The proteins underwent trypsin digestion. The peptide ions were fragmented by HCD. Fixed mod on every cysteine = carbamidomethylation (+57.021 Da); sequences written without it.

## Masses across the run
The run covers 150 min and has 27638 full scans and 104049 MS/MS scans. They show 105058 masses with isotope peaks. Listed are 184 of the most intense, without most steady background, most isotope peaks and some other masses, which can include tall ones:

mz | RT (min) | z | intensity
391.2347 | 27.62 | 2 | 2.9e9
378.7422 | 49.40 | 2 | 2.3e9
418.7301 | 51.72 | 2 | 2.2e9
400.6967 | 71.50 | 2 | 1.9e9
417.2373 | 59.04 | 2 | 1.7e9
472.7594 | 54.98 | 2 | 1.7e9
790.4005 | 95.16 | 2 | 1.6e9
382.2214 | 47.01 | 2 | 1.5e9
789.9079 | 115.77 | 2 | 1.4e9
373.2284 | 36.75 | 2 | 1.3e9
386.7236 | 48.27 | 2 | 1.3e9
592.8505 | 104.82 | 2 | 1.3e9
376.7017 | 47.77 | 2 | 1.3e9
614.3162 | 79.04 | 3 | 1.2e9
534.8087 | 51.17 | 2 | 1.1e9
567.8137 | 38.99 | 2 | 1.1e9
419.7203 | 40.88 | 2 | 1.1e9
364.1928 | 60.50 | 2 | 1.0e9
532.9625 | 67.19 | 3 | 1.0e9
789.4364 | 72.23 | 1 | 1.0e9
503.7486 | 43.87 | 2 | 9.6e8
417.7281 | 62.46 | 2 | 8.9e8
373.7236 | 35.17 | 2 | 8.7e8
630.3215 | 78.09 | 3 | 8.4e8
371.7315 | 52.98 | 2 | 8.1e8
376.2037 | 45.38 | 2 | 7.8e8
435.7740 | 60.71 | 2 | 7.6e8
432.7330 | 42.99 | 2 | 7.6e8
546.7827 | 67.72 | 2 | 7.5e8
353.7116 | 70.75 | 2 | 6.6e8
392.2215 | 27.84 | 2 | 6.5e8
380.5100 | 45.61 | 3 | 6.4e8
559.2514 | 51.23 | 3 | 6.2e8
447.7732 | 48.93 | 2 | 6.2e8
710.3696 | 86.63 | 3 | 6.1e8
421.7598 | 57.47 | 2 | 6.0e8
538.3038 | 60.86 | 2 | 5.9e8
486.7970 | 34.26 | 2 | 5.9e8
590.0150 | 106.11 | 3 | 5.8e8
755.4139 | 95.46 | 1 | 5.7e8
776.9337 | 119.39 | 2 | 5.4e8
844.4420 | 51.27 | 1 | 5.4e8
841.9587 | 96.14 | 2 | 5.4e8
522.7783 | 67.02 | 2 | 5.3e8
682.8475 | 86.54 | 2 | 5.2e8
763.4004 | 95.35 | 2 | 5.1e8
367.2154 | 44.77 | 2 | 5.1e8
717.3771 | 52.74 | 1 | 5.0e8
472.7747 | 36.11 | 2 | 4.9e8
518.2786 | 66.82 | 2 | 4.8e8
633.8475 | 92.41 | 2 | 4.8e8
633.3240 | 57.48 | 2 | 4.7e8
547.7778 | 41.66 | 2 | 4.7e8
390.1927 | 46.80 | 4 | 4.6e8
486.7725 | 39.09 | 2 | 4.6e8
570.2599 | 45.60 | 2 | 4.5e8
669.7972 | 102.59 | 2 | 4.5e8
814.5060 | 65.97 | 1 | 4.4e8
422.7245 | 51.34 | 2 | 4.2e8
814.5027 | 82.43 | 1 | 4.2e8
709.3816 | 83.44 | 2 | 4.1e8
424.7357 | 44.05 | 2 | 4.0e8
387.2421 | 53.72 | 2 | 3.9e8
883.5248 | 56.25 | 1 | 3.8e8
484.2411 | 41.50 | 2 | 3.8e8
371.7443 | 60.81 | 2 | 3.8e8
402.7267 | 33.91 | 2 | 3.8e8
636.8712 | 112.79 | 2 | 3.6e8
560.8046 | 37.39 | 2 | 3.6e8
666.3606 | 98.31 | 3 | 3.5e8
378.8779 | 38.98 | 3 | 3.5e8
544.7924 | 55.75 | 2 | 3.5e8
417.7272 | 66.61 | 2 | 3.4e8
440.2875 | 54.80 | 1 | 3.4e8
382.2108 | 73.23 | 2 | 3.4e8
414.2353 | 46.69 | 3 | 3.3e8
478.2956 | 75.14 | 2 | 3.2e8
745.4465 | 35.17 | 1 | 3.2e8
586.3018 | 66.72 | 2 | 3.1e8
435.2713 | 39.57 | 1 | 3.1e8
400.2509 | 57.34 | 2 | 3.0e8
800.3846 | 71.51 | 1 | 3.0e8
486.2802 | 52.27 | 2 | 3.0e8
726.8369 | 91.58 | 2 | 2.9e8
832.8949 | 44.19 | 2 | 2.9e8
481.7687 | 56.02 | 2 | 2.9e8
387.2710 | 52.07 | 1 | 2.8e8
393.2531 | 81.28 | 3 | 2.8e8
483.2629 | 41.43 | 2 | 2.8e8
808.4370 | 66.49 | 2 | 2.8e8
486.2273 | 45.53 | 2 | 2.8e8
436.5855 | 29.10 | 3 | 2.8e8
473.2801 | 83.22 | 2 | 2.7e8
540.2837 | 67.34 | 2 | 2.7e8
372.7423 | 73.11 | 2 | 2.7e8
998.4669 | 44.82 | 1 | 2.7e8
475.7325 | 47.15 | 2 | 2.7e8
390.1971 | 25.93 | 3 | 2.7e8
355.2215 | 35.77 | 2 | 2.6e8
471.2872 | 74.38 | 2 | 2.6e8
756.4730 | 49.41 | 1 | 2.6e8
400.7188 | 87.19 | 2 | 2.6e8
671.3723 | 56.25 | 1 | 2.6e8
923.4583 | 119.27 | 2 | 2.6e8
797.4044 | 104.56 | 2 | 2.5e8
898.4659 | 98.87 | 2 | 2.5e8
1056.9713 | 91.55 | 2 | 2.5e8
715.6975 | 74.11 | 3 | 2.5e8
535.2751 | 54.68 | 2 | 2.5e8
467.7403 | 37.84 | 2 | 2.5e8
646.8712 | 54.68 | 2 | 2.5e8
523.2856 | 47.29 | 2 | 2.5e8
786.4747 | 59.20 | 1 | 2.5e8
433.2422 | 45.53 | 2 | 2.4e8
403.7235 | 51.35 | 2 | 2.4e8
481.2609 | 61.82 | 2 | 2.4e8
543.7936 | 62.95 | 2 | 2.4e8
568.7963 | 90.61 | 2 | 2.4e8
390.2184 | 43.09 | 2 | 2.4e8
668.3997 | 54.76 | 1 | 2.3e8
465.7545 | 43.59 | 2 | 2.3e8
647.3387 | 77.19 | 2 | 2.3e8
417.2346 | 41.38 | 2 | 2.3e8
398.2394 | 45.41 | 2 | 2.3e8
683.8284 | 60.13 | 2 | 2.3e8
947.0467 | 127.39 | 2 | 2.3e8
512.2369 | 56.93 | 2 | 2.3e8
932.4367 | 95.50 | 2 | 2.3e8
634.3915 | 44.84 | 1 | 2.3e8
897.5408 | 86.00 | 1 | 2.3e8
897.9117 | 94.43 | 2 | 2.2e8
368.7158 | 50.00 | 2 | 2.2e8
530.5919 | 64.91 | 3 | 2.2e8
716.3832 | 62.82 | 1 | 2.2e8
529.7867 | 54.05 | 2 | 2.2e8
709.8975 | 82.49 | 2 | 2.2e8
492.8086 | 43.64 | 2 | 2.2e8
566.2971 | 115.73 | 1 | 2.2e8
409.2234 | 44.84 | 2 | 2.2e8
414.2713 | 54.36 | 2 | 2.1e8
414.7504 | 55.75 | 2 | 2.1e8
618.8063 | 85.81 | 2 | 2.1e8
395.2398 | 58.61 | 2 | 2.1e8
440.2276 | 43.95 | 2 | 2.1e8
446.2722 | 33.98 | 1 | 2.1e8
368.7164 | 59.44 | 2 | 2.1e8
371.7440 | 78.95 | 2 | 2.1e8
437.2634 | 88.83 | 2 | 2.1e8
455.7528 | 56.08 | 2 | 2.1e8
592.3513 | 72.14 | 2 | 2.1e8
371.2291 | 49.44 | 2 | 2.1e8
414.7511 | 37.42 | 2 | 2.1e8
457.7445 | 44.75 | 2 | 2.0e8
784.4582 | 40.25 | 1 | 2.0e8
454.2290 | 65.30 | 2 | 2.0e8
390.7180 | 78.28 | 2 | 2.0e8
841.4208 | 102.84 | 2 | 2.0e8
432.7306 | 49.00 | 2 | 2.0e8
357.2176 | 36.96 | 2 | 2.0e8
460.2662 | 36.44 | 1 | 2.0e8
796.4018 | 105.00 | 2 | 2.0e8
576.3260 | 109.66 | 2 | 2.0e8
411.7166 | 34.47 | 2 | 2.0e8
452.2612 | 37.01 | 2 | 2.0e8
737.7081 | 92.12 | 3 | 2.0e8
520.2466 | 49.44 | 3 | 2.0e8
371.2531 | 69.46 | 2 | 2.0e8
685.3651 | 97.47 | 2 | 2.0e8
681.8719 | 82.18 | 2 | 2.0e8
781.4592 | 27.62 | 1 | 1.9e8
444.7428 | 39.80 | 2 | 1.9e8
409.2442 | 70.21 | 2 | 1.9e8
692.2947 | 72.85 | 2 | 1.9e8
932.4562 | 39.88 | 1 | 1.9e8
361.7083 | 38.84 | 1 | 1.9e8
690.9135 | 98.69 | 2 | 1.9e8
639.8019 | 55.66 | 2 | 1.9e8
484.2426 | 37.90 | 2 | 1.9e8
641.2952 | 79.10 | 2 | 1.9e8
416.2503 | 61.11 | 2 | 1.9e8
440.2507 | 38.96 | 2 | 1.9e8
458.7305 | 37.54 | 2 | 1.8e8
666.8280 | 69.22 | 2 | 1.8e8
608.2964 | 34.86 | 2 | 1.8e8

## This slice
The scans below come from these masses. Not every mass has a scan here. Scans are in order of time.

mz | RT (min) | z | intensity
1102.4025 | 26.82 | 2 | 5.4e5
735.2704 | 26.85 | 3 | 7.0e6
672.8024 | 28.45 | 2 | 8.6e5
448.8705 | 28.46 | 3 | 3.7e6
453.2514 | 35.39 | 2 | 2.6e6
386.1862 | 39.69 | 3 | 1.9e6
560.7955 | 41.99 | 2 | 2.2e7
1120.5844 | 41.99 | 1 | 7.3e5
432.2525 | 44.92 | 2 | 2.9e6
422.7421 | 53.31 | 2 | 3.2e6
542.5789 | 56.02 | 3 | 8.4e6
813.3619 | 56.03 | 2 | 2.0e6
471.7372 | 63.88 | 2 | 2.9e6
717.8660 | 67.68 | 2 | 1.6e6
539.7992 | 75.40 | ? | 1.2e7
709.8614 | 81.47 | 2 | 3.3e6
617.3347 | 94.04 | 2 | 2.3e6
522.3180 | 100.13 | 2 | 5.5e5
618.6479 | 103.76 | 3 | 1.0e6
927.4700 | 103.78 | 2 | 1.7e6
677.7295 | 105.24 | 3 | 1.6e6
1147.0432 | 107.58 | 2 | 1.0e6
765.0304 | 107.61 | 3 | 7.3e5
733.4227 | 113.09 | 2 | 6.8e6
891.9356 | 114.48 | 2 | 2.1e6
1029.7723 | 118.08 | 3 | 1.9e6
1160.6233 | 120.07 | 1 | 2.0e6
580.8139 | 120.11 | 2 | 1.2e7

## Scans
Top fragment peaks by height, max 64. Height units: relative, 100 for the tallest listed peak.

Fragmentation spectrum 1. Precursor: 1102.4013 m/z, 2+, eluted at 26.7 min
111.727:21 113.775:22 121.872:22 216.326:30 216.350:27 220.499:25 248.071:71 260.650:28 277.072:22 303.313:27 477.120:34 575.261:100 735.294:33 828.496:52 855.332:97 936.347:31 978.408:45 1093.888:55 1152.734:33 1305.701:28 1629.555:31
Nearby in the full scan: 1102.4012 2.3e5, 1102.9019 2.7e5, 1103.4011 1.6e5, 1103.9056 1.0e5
Peaks accounted for:
ion	m/z
y5	575.261
y15²⁺	855.332
b2	248.071
parent-NH3²⁺	1093.888
y8	978.408
b4-H2O	477.120
y6	735.294
b14	1629.555
Sequences that fit:
1. SCSCPTGCNSDDKCPCGNK | 0.90

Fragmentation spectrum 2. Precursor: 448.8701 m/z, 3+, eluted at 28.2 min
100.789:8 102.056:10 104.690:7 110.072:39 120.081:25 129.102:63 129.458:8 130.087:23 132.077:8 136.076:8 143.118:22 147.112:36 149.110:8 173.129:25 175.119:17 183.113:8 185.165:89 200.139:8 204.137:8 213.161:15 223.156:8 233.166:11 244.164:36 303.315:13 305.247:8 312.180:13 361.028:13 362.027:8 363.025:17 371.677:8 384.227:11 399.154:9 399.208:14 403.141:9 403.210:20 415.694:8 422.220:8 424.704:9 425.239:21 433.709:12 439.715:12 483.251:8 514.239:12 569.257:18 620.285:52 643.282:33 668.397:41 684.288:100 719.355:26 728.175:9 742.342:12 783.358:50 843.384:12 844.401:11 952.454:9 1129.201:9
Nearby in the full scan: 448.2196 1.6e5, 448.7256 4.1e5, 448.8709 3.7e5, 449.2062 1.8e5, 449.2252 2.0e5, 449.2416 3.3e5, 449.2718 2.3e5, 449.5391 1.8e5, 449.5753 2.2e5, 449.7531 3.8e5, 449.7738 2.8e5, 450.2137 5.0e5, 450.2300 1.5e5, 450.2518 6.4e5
Peaks accounted for:
ion	m/z
imm(H)	110.072
y5	643.282
y1	175.119
y3	399.208
y2	312.180
y7	843.384
y4	514.239
y6	742.342
imm(E)	102.056
b3	403.141
y6²⁺	371.677
Sequences that fit:
1. NCQVTVEDSHR | 0.99

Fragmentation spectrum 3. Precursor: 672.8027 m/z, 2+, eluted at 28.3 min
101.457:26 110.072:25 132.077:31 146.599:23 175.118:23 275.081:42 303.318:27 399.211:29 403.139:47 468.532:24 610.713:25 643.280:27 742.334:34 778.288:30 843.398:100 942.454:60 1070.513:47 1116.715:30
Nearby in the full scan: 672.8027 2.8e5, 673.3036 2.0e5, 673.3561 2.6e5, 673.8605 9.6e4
The same neutral mass as scan 2, at another charge and at about the same time. Recurring here: scan 2's b3, y1, y3, y5, y6 and y7.
Peaks accounted for:
ion	m/z
y7	843.398
y8	942.454
y9	1070.513
b3	403.139
b2	275.081
y6	742.334
y3	399.211
y5	643.280
imm(H)	110.072
y1	175.118
Sequences that fit:
1. NCQVTVEDSHR | 0.99

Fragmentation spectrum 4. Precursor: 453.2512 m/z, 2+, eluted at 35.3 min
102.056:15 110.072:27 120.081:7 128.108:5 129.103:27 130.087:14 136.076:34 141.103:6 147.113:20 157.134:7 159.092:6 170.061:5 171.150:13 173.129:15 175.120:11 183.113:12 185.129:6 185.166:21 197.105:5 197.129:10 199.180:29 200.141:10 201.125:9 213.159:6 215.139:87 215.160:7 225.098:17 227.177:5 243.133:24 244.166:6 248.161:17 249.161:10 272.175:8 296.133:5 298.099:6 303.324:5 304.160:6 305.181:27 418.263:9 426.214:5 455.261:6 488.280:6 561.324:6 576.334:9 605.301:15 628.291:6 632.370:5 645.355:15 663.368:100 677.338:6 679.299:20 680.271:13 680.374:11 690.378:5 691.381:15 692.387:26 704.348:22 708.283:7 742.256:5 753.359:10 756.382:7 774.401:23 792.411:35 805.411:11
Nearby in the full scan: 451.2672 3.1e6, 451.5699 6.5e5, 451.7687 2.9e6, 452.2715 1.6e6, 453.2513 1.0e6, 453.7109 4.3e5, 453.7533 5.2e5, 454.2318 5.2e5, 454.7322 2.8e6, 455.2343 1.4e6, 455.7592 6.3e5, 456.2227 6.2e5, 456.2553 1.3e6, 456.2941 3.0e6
Peaks accounted for:
ion	m/z
y7	663.368
a2	215.139
y8	792.411
y1-H2O	129.103
y3	305.181
b2	243.133
y8-H2O	774.401
y1	147.113
y2	248.161
y7-H2O	645.355
imm(E)	102.056
y1-NH3	130.087
y6	576.334
y4	418.263
y4-NH3²⁺	201.125
Sequences that fit:
1. LESGTLGTK | 0.99

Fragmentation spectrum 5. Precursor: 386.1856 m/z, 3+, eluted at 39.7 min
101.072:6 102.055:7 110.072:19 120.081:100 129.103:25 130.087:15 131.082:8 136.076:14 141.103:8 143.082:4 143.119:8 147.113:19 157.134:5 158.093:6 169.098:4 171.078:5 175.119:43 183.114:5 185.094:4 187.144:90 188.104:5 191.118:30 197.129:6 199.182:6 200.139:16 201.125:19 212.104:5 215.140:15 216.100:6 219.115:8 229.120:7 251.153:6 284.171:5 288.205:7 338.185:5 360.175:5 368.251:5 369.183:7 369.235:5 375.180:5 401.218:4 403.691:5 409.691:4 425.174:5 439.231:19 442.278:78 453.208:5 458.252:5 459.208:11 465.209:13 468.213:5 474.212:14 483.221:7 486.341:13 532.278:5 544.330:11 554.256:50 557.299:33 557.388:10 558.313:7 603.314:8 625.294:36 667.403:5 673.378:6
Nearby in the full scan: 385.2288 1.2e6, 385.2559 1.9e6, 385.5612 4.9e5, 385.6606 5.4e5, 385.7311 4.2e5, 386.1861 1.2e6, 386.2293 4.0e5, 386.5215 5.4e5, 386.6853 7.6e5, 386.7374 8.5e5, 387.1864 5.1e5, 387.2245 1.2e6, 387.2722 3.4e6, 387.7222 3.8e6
Peaks accounted for:
ion	m/z
b5	554.256
y1	175.119
b6	625.294
imm(Y)	136.076
y5	603.314
y2	288.205
imm(E)	102.055
y1-NH3	158.093
y4	532.278
b4	453.208
b2-H2O	185.094
Sequences that fit:
1. TTSYTADEIR | 0.30

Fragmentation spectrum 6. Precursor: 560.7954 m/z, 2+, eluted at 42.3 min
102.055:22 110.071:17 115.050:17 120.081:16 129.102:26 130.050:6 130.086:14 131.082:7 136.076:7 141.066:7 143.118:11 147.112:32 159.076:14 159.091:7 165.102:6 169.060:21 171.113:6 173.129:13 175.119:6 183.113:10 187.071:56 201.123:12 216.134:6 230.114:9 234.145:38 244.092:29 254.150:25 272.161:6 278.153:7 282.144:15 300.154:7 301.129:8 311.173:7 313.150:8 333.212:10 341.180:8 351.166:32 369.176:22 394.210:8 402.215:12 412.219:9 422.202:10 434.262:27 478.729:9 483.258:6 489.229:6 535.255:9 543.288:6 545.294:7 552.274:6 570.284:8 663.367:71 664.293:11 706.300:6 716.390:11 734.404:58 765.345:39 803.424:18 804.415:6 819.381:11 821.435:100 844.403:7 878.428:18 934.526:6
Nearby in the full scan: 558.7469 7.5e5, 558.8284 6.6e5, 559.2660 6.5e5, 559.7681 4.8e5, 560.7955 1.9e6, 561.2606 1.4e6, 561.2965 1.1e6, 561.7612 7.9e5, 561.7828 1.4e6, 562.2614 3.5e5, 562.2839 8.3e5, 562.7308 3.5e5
Peaks accounted for:
ion	m/z
y8	821.435
y6	663.367
y7	734.404
b2	187.071
y2	234.145
y1	147.112
y4	434.262
y1-H2O	129.102
b4-H2O	369.176
a1	102.055
b2-H2O	169.060
y8-H2O	803.424
b3-H2O	282.144
a2	159.076
y1-NH3	130.086
int. LS-CO	173.129
y8-H2O²⁺	402.215
int. LS	201.123
y7-H2O	716.390
int. GL-CO	143.118
y3	333.212
int. LS-H2O	183.113
int. TQ	230.114
b3	300.154
y5-NH3	545.294
y9	934.526
int. GL	171.113
y2-H2O	216.134
y8-NH3	804.415
a3	272.161
Sequences that fit:
1. EGLSATQTVSK | 0.99

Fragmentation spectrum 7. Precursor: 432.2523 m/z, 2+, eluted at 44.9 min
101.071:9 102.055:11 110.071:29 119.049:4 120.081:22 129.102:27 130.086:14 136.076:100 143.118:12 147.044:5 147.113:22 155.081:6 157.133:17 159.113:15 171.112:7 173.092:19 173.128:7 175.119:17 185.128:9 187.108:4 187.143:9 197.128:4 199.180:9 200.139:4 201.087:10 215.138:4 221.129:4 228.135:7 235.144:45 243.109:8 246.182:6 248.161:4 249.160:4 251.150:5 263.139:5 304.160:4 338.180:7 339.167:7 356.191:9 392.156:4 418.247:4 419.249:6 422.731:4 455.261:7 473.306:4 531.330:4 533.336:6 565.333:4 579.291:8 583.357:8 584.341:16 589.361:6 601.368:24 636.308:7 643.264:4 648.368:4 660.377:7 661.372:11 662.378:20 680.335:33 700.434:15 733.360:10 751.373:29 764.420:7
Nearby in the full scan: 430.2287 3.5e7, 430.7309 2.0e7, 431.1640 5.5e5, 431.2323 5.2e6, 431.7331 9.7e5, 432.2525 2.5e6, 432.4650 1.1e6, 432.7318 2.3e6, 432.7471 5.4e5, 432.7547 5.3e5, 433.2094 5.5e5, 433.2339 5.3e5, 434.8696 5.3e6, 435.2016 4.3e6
Peaks accounted for:
ion	m/z
imm(Y)	136.076
a2	235.144
y1-H2O	129.102
y5	601.368
y1	147.113
y5-NH3	584.341
y6	700.434
y1-NH3	130.086
int. QNI	356.191
imm(Q)	101.071
int. VQNI	455.261
y2	246.182
b2	263.139
y4	473.306
Sequences that fit:
1. YVQNIVK | 0.99

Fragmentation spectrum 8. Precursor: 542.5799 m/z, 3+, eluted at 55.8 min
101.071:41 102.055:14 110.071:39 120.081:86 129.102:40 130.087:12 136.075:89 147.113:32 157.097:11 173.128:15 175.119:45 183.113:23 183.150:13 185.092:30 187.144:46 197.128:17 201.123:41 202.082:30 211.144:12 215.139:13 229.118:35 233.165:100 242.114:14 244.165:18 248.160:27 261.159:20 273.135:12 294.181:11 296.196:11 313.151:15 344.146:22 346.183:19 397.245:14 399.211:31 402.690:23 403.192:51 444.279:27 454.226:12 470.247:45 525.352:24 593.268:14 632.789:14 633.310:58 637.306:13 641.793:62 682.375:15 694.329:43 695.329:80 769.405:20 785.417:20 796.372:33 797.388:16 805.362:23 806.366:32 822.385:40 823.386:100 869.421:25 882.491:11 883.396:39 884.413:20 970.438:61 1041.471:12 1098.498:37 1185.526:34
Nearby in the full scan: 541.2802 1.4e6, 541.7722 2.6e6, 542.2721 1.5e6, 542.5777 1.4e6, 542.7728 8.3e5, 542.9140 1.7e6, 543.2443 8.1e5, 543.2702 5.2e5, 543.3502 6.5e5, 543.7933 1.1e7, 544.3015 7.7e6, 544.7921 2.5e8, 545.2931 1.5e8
Peaks accounted for:
ion	m/z
imm(Y)	136.075
y12²⁺	641.793
y8	970.438
y5	633.310
y1	175.119
y4	470.247
a2	201.123
imm(H)	110.071
y10	1098.498
b2	229.118
y11	1185.526
y6	796.372
y3	399.211
b3	344.146
int. PSGA	313.151
y11²⁺	593.268
y12-H2O²⁺	632.789
int. PSG	242.114
y9	1041.471
Sequences that fit:
1. LDDPSGASSYYASHR | 0.99

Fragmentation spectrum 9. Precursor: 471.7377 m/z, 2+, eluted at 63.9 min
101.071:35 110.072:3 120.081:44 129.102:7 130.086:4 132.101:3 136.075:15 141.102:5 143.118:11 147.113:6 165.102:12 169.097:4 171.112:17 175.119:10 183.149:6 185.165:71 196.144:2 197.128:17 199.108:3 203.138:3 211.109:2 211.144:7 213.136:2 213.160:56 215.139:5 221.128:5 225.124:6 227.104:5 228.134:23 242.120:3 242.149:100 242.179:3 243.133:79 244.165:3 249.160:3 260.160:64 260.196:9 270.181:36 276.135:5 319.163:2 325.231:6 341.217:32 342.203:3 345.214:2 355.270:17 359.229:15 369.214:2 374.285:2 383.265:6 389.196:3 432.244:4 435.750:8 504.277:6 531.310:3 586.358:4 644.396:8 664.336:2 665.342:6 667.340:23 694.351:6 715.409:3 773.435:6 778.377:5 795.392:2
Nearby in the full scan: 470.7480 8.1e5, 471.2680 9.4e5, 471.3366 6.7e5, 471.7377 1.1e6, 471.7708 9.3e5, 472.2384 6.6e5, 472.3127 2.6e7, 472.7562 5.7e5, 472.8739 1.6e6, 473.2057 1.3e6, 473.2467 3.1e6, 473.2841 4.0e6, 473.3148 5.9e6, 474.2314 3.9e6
Peaks accounted for:
ion	m/z
imm(F)	120.081
imm(Q)	101.071
y5	667.340
imm(Y)	136.075
y1	175.119
y4	504.277
y6-NH3	778.377
b2	276.135
y6-H2O²⁺	389.196
y6	795.392
Sequences that fit:
1. FQYTLDR | 0.50

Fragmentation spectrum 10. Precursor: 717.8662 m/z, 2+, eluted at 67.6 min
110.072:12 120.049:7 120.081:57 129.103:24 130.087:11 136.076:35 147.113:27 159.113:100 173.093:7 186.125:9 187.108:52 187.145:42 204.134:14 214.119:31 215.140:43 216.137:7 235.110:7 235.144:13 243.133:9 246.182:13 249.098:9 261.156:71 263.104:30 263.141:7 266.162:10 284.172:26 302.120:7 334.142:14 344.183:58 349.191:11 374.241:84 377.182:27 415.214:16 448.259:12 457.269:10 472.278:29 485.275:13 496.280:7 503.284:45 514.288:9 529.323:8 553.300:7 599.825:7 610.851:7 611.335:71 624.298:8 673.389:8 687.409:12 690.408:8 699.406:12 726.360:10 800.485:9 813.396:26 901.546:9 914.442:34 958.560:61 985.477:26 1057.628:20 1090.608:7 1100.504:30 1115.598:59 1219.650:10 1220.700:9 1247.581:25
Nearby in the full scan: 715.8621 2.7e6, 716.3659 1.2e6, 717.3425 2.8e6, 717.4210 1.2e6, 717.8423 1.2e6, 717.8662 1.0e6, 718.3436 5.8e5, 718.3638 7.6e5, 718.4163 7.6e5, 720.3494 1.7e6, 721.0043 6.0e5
Peaks accounted for:
ion	m/z
y10	1115.598
y1	147.113
y1-H2O	129.103
y1-NH3	130.087
y6	690.408
y6-NH3	673.389
b3-H2O	302.120
b2	173.093
Sequences that fit:
1. ATM(ox)PNDVLEVTTK | 0.40

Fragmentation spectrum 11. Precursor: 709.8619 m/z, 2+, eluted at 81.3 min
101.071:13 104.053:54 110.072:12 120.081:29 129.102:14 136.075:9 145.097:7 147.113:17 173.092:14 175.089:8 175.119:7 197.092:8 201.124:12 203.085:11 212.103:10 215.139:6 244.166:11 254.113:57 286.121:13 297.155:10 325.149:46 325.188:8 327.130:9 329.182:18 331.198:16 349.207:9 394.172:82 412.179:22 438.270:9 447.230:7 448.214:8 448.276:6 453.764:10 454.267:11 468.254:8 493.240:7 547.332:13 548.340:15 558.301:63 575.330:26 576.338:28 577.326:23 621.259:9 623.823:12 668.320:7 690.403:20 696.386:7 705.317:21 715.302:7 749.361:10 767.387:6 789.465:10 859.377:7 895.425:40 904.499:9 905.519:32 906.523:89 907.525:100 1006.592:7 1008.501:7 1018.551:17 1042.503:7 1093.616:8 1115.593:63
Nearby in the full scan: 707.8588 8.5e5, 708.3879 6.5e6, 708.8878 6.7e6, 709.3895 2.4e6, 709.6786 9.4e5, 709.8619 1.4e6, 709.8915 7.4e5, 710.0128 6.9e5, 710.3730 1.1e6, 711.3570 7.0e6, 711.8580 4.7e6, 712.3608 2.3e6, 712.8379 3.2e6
Peaks accounted for:
ion	m/z
y10	1115.593
y10²⁺	558.301
imm(M)	104.053
y6	690.403
y1	147.113
y3-H2O	331.198
y1-H2O	129.102
b2	173.092
b3-H2O	286.121
y11²⁺	623.823
y7	789.465
y8	904.499
int. PND	327.130
y3	349.207
a2	145.097
int. PNDVLE	668.320
y4	448.276
Sequences that fit:
1. ATMPNDVLEVTTK | 0.99

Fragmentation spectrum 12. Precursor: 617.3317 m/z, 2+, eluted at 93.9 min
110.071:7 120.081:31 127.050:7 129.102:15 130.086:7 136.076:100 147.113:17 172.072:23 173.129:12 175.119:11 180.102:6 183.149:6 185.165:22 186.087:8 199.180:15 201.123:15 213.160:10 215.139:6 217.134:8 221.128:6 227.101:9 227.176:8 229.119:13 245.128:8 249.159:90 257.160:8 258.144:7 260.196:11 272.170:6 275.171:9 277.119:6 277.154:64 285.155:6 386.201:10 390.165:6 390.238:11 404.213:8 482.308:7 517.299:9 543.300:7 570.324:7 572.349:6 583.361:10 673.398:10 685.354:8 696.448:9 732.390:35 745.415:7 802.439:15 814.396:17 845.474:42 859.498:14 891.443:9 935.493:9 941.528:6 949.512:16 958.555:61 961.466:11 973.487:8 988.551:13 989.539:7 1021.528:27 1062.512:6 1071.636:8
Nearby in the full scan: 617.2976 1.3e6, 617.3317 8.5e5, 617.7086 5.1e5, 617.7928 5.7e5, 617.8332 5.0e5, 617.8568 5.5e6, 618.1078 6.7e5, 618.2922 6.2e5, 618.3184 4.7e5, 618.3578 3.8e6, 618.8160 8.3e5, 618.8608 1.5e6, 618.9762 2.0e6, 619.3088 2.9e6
Peaks accounted for:
ion	m/z
imm(F)	120.081
b2	172.072
y9	949.512
y8	802.439
y1	175.119
y7	673.398
a3	257.160
b3	285.155
y6	572.349
Sequences that fit:
1. GNIFETAIVGGR | 0.90
Probably mixed in: GNTFEDFYLK (2+, m/z 617.29): y1 147.113, y2 260.196, y4 570.324, y5 685.354, y6 814.396, y7 961.466, y8 1062.512

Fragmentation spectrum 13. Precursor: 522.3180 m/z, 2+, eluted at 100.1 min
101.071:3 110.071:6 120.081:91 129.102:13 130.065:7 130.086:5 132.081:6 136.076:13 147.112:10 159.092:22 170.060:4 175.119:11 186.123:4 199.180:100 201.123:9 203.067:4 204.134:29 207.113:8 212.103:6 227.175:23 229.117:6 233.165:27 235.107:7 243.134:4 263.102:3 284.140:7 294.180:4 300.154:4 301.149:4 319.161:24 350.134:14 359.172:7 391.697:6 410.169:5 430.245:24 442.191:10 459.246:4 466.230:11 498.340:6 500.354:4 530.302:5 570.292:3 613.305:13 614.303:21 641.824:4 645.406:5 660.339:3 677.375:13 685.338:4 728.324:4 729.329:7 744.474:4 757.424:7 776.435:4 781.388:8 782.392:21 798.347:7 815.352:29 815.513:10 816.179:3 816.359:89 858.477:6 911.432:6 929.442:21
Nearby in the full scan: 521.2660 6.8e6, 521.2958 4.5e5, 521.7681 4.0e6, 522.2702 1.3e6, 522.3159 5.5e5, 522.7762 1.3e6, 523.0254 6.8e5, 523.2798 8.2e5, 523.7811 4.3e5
Peaks accounted for:
ion	m/z
imm(F)	120.081
y1	175.119
y7	815.513
a2	201.123
b2	229.117
y4	498.340
y5	645.406
b3	300.154
y6	744.474
Sequences that fit:
1. VEAVFPILR | 0.99

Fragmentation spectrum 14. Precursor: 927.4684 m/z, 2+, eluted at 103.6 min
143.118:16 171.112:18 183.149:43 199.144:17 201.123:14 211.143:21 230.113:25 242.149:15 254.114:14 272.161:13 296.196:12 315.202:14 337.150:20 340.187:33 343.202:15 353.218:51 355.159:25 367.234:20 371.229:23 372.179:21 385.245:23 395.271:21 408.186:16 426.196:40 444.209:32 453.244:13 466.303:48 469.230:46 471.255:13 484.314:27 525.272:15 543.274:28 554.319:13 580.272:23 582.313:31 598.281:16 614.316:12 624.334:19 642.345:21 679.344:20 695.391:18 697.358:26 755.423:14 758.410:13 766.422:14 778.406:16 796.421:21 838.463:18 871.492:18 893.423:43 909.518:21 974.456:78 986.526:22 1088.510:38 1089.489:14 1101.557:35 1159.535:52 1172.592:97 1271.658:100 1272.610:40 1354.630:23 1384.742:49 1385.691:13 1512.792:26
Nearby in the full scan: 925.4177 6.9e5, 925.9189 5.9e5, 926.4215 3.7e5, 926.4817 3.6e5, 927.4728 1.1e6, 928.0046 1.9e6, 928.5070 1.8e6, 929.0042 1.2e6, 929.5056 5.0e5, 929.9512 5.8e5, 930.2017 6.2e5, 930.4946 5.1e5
Peaks accounted for:
ion	m/z
y8	974.456
y10	1159.535
b4	469.230
a2	183.149
y11	1272.610
y9	1088.510
b3	340.187
b5	582.313
y10²⁺	580.272
int. IEE	372.179
b2	211.143
b6	695.391
b7	766.422
y12	1385.691
a5	554.319
Sequences that fit:
1. PIEELLANPANEEWTK | 0.90

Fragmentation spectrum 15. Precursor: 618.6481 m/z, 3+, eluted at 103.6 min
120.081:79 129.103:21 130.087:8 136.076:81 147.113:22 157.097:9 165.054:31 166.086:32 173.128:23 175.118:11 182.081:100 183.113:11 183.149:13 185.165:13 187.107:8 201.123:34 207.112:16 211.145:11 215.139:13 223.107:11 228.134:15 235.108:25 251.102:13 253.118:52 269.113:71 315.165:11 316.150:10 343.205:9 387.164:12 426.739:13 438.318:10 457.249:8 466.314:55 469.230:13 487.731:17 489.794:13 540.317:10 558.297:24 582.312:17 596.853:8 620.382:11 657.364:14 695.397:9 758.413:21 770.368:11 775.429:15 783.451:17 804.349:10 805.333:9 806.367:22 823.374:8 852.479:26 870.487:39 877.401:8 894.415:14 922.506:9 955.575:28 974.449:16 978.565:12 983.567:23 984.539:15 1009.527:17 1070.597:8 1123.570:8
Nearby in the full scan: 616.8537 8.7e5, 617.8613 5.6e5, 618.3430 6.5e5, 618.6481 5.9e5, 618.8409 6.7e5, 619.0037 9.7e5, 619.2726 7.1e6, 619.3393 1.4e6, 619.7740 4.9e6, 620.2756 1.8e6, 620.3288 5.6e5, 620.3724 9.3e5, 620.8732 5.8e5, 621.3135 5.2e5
The same neutral mass as scan 14, in a different charge state and at about the same time. Recurring here: that scan's b2, b4, b5, b6 and y8.
Peaks accounted for:
ion	m/z
y1	147.113
y6	806.367
y1-H2O	129.103
y8²⁺	487.731
b5	582.312
y8	974.449
a2	183.149
b4	469.230
b2	211.145
b6	695.397
y1-NH3	130.087
y7	877.401
Sequences that fit:
1. PIEELLANPANEEWTK | 0.90

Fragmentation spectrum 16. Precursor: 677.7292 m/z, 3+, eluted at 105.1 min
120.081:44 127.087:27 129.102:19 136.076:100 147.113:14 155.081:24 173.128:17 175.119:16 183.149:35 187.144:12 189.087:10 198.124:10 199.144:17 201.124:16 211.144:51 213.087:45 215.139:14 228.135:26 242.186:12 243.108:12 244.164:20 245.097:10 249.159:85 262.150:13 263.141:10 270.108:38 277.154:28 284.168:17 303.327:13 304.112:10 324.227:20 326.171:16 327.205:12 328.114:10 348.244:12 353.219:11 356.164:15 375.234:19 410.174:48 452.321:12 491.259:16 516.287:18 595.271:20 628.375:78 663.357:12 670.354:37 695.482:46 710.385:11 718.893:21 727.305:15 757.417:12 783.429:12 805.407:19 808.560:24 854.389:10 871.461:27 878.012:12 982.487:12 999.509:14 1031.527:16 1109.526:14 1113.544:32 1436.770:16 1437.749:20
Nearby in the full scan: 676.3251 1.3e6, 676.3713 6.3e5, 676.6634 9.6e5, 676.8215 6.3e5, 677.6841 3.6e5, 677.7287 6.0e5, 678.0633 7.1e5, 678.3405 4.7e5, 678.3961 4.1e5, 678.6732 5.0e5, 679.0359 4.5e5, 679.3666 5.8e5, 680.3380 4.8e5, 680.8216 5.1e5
Peaks accounted for:
ion	m/z
imm(Y)	136.076
a2	249.159
y6	695.482
b2	277.154
y7	808.560
y2	244.164
int. ILP	324.227
y1-H2O	129.102
y1	147.113
int. PILK	452.321
y16²⁺	878.012
y6²⁺	348.244
Sequences that fit:
1. YLSTITETNSILPILKPK | 0.90

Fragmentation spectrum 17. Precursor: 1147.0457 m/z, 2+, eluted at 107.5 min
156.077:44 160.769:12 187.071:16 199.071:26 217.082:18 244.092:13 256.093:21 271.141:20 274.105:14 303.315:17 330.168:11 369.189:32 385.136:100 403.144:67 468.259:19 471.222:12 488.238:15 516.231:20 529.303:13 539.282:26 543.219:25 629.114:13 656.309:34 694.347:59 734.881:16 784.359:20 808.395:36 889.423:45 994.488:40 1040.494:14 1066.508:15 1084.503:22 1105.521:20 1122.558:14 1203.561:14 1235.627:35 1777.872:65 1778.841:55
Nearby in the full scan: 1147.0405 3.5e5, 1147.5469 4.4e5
Peaks accounted for:
ion	m/z
b4-H2O	385.136
b4	403.144
y16	1777.872
y6	694.347
y16²⁺	889.423
y1	156.077
y9	994.488
y7	808.395
y11	1235.627
int. PEGCVL	656.309
y3	369.189
int. PEVNV	539.282
int. SE-H2O	199.071
b3-H2O	256.093
b5	516.231
y10-NH3	1105.521
y4	468.259
int. SE	217.082
b2	187.071
a5	488.238
y10	1122.558
b3	274.105
int. SEI	330.168
Sequences that fit:
1. DASEIPEGCVLQSVNPEVNVH | 0.99

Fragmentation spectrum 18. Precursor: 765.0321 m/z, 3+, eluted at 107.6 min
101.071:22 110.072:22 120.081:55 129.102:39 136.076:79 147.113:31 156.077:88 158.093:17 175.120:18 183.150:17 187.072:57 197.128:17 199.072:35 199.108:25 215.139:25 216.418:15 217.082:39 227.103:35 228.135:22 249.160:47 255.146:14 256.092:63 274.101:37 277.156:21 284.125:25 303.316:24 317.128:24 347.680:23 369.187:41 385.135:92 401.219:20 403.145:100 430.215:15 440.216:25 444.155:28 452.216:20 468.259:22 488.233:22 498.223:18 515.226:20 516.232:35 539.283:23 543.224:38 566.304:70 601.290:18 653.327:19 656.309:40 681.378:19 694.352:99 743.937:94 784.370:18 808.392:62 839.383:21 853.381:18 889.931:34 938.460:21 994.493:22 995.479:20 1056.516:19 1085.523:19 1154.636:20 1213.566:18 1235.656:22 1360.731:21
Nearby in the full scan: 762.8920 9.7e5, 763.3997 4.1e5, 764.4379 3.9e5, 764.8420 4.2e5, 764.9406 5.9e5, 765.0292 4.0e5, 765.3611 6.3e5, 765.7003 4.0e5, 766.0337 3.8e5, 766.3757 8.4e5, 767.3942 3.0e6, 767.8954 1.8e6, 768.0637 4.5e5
The same neutral mass as scan 17, in a different charge state and at about the same time. The peaks in common include that scan's b4, b5, y1, y3, y4, y6, y7 and y9.
Peaks accounted for:
ion	m/z
b4	403.145
y6	694.352
b4-H2O	385.135
y1	156.077
b3-H2O	256.092
y7	808.392
b2	187.072
y3	369.187
int. PEGCVL	656.309
int. PEGCV	543.224
b3	274.101
b5	516.232
int. PEGC	444.155
int. PEG	284.125
int. VNPE	440.216
int. GCV	317.128
int. PEVNV	539.283
y6²⁺	347.680
y9	994.493
imm(H)	110.072
imm(Q)	101.071
y11	1235.656
a5	488.233
y4	468.259
b5-H2O	498.223
int. GCVL	430.215
y2	255.146
Sequences that fit:
1. DASEIPEGCVLQSVNPEVNVH | 0.99

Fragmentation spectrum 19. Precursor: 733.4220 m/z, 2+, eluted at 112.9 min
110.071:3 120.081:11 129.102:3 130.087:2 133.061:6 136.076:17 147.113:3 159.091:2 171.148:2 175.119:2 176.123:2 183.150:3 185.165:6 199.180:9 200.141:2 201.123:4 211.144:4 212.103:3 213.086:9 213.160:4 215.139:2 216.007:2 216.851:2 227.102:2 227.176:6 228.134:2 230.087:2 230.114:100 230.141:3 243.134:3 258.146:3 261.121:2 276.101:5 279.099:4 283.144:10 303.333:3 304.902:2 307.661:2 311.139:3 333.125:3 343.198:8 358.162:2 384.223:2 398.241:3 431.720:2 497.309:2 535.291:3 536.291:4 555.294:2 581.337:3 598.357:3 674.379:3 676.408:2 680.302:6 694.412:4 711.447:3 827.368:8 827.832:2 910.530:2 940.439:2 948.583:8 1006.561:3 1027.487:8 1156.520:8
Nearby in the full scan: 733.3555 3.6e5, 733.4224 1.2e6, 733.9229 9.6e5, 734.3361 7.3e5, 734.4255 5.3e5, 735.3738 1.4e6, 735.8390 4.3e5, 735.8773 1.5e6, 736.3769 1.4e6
Peaks accounted for:
ion	m/z
y2	230.114
a2	199.180
y2-NH3	213.086
y3	343.198
int. VL-CO	185.165
b2	227.176
y1	133.061
int. VL	213.160
b7-NH3	694.412
int. LP	211.144
int. VT	201.123
int. LP-CO	183.150
b7	711.447
b6	598.357
b11-H2O	1006.561
b4	398.241
y2-H2O	212.103
int. LGNV	384.223
b9	910.530
int. TI	215.139
b5	497.309
Sequences that fit:
1. LLGNVTIAQGGVLPN | 0.99

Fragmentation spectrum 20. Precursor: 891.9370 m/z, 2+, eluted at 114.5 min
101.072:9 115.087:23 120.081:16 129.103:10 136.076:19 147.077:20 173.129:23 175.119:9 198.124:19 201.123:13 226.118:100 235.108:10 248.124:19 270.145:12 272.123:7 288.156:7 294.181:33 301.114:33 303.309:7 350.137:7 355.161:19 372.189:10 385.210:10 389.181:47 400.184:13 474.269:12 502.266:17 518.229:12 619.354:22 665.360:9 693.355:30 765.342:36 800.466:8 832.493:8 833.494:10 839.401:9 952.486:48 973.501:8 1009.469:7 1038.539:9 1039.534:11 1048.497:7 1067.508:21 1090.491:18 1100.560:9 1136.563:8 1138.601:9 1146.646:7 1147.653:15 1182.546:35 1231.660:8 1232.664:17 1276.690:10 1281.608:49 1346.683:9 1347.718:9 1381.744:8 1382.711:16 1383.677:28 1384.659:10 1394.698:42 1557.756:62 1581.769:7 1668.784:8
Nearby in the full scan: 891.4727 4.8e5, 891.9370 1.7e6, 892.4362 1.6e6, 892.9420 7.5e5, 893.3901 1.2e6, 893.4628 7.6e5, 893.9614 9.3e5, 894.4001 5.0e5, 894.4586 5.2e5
Peaks accounted for:
ion	m/z
y6	765.342
b3	301.114
b7	693.355
y12	1383.677
y1	147.077
imm(Y)	136.076
y2	248.124
y9	1090.491
b4	400.184
a4	372.189
imm(Q)	101.072
a7	665.360
Sequences that fit:
1. N(deam)GQVPPVPEVPQEYTQ | 0.60
2. NGQ(deam)VPPVPEVPQEYTQ | 0.05
Too few site-determining ions to place the modification firmly.

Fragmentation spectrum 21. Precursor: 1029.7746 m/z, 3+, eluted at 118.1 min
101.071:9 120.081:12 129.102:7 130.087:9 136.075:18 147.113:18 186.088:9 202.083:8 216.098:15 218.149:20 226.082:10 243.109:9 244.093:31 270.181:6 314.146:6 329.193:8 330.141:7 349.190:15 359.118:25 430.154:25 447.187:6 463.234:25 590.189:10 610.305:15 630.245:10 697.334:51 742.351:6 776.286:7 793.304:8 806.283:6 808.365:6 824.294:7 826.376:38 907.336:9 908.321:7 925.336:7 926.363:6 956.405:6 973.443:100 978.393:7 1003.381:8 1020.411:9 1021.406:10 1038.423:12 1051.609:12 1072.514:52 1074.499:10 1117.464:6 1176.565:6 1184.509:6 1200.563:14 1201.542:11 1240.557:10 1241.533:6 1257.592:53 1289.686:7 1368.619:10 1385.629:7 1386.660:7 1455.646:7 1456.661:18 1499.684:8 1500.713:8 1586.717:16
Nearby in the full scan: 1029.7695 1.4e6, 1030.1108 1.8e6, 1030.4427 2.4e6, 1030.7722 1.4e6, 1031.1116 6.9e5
Peaks accounted for:
ion	m/z
y8	973.443
y11	1257.592
y9	1072.514
y6	697.334
y7	826.376
b2	244.093
b4	430.154
y4	463.234
b3	359.118
y2	218.149
imm(Y)	136.075
y1	147.113
y14	1586.717
y3	349.190
y5	610.305
a2	216.098
y10	1200.563
imm(F)	120.081
b9	1038.423
b9-NH3	1021.406
b2-H2O	226.082
b5	590.189
y12-NH3	1368.619
y11-NH3	1240.557
int. QG	186.088
y1-NH3	130.087
b8-H2O	907.336
imm(Q)	101.071
int. NQ	243.109
b9-H2O	1020.411
int. SN	202.083
y13	1499.684
b8	925.336
y12	1385.629
y1-H2O	129.102
b7	824.294
b8-NH3	908.321
int. SNQ	330.141
int. QGQ	314.146
y7-H2O	808.365
b7-H2O	806.283
y8-NH3	956.405
Sequences that fit:
1. NEDACSFTLYGDGASNQGQVFESFNMAK | 0.99

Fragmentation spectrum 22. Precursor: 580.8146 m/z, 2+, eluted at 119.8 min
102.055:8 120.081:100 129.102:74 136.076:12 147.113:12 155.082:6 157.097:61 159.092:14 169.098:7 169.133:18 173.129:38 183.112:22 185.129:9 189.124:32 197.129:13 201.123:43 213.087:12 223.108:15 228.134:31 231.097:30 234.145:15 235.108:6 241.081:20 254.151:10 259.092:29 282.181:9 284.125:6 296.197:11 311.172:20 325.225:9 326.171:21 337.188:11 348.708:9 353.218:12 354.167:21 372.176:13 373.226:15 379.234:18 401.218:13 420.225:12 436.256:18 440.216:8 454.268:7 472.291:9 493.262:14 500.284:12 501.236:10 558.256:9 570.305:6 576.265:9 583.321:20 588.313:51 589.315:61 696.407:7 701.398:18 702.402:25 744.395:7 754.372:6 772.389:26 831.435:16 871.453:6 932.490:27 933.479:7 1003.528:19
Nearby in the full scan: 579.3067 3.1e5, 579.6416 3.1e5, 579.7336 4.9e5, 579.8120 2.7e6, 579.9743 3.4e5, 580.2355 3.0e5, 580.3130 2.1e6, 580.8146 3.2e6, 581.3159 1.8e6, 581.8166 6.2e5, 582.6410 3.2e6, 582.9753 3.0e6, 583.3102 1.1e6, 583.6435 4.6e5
Peaks accounted for:
ion	m/z
imm(F)	120.081
y2	189.124
a2	231.097
b2	259.092
b7	772.389
b3-H2O	354.167
b2-H2O	241.081
int. FGPV	401.218
b3	372.176
int. GPVV	353.218
int. PVV	296.197
b4-H2O	501.236
int. GPV	254.151
b5	576.265
b5-H2O	558.256
a1	102.055
a7	744.395
b7-H2O	754.372
b8	871.453
Sequences that fit:
1. EEIFGPVVTVA | 0.99

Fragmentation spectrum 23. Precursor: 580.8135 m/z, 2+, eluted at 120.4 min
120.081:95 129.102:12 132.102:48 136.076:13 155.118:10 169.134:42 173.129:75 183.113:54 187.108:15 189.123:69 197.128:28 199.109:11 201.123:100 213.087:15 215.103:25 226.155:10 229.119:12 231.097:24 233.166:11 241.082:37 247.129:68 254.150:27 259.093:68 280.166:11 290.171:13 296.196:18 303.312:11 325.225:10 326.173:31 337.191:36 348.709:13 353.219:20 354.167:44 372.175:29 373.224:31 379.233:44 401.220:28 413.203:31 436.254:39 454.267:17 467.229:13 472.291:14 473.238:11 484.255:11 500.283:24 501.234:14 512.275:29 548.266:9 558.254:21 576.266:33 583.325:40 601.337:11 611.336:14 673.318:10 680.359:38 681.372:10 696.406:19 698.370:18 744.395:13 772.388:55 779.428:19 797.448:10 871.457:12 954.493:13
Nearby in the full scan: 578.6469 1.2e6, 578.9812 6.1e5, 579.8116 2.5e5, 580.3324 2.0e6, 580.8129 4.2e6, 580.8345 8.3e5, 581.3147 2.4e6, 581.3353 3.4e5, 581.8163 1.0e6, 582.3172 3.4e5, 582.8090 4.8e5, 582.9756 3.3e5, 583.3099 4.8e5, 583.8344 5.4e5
Same precursor as scan 22. The peaks in common include scan 22's b2, b3, b5, b7, b8 and y2.
Peaks accounted for:
ion	m/z
imm(F)	120.081
y2	189.123
b2	259.093
b7	772.388
b3-H2O	354.167
b2-H2O	241.082
b5	576.266
b3	372.175
int. FGPV	401.220
int. GPV	254.150
a2	231.097
b5-H2O	558.254
int. GPVV	353.219
int. PVV	296.196
b4-H2O	501.234
y3	290.171
a7	744.395
b9-H2O	954.493
b8	871.457
b6	673.318
Sequences that fit:
1. EEIFGPVVTVA | 0.99

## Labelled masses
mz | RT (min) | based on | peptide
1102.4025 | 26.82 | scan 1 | SCSCPTGCNSDDKCPCGNK
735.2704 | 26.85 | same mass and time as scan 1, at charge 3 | SCSCPTGCNSDDKCPCGNK
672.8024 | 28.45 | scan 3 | NCQVTVEDSHR
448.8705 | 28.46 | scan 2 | NCQVTVEDSHR
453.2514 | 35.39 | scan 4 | LESGTLGTK
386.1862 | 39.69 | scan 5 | TTSYTADEIR (only a guess)
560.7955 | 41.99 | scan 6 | EGLSATQTVSK
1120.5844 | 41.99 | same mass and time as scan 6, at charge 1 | EGLSATQTVSK
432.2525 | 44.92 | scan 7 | YVQNIVK
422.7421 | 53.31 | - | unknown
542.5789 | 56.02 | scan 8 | LDDPSGASSYYASHR
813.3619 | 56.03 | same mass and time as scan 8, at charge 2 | LDDPSGASSYYASHR
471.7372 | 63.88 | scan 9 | FQYTLDR (only a guess)
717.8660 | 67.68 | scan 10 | ATM(ox)PNDVLEVTTK (only a guess)
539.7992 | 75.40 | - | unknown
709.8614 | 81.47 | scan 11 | ATMPNDVLEVTTK
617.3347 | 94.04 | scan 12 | GNIFETAIVGGR
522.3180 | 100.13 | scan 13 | VEAVFPILR
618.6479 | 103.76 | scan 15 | PIEELLANPANEEWTK
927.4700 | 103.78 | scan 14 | PIEELLANPANEEWTK
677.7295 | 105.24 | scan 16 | YLSTITETNSILPILKPK
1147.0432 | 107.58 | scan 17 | DASEIPEGCVLQSVNPEVNVH
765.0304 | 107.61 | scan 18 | DASEIPEGCVLQSVNPEVNVH
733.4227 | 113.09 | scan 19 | LLGNVTIAQGGVLPN
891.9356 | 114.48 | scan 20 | N(deam)GQVPPVPEVPQEYTQ (uncertain)
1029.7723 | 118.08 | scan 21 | NEDACSFTLYGDGASNQGQVFESFNMAK
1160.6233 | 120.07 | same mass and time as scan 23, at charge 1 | EEIFGPVVTVA
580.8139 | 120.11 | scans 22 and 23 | EEIFGPVVTVA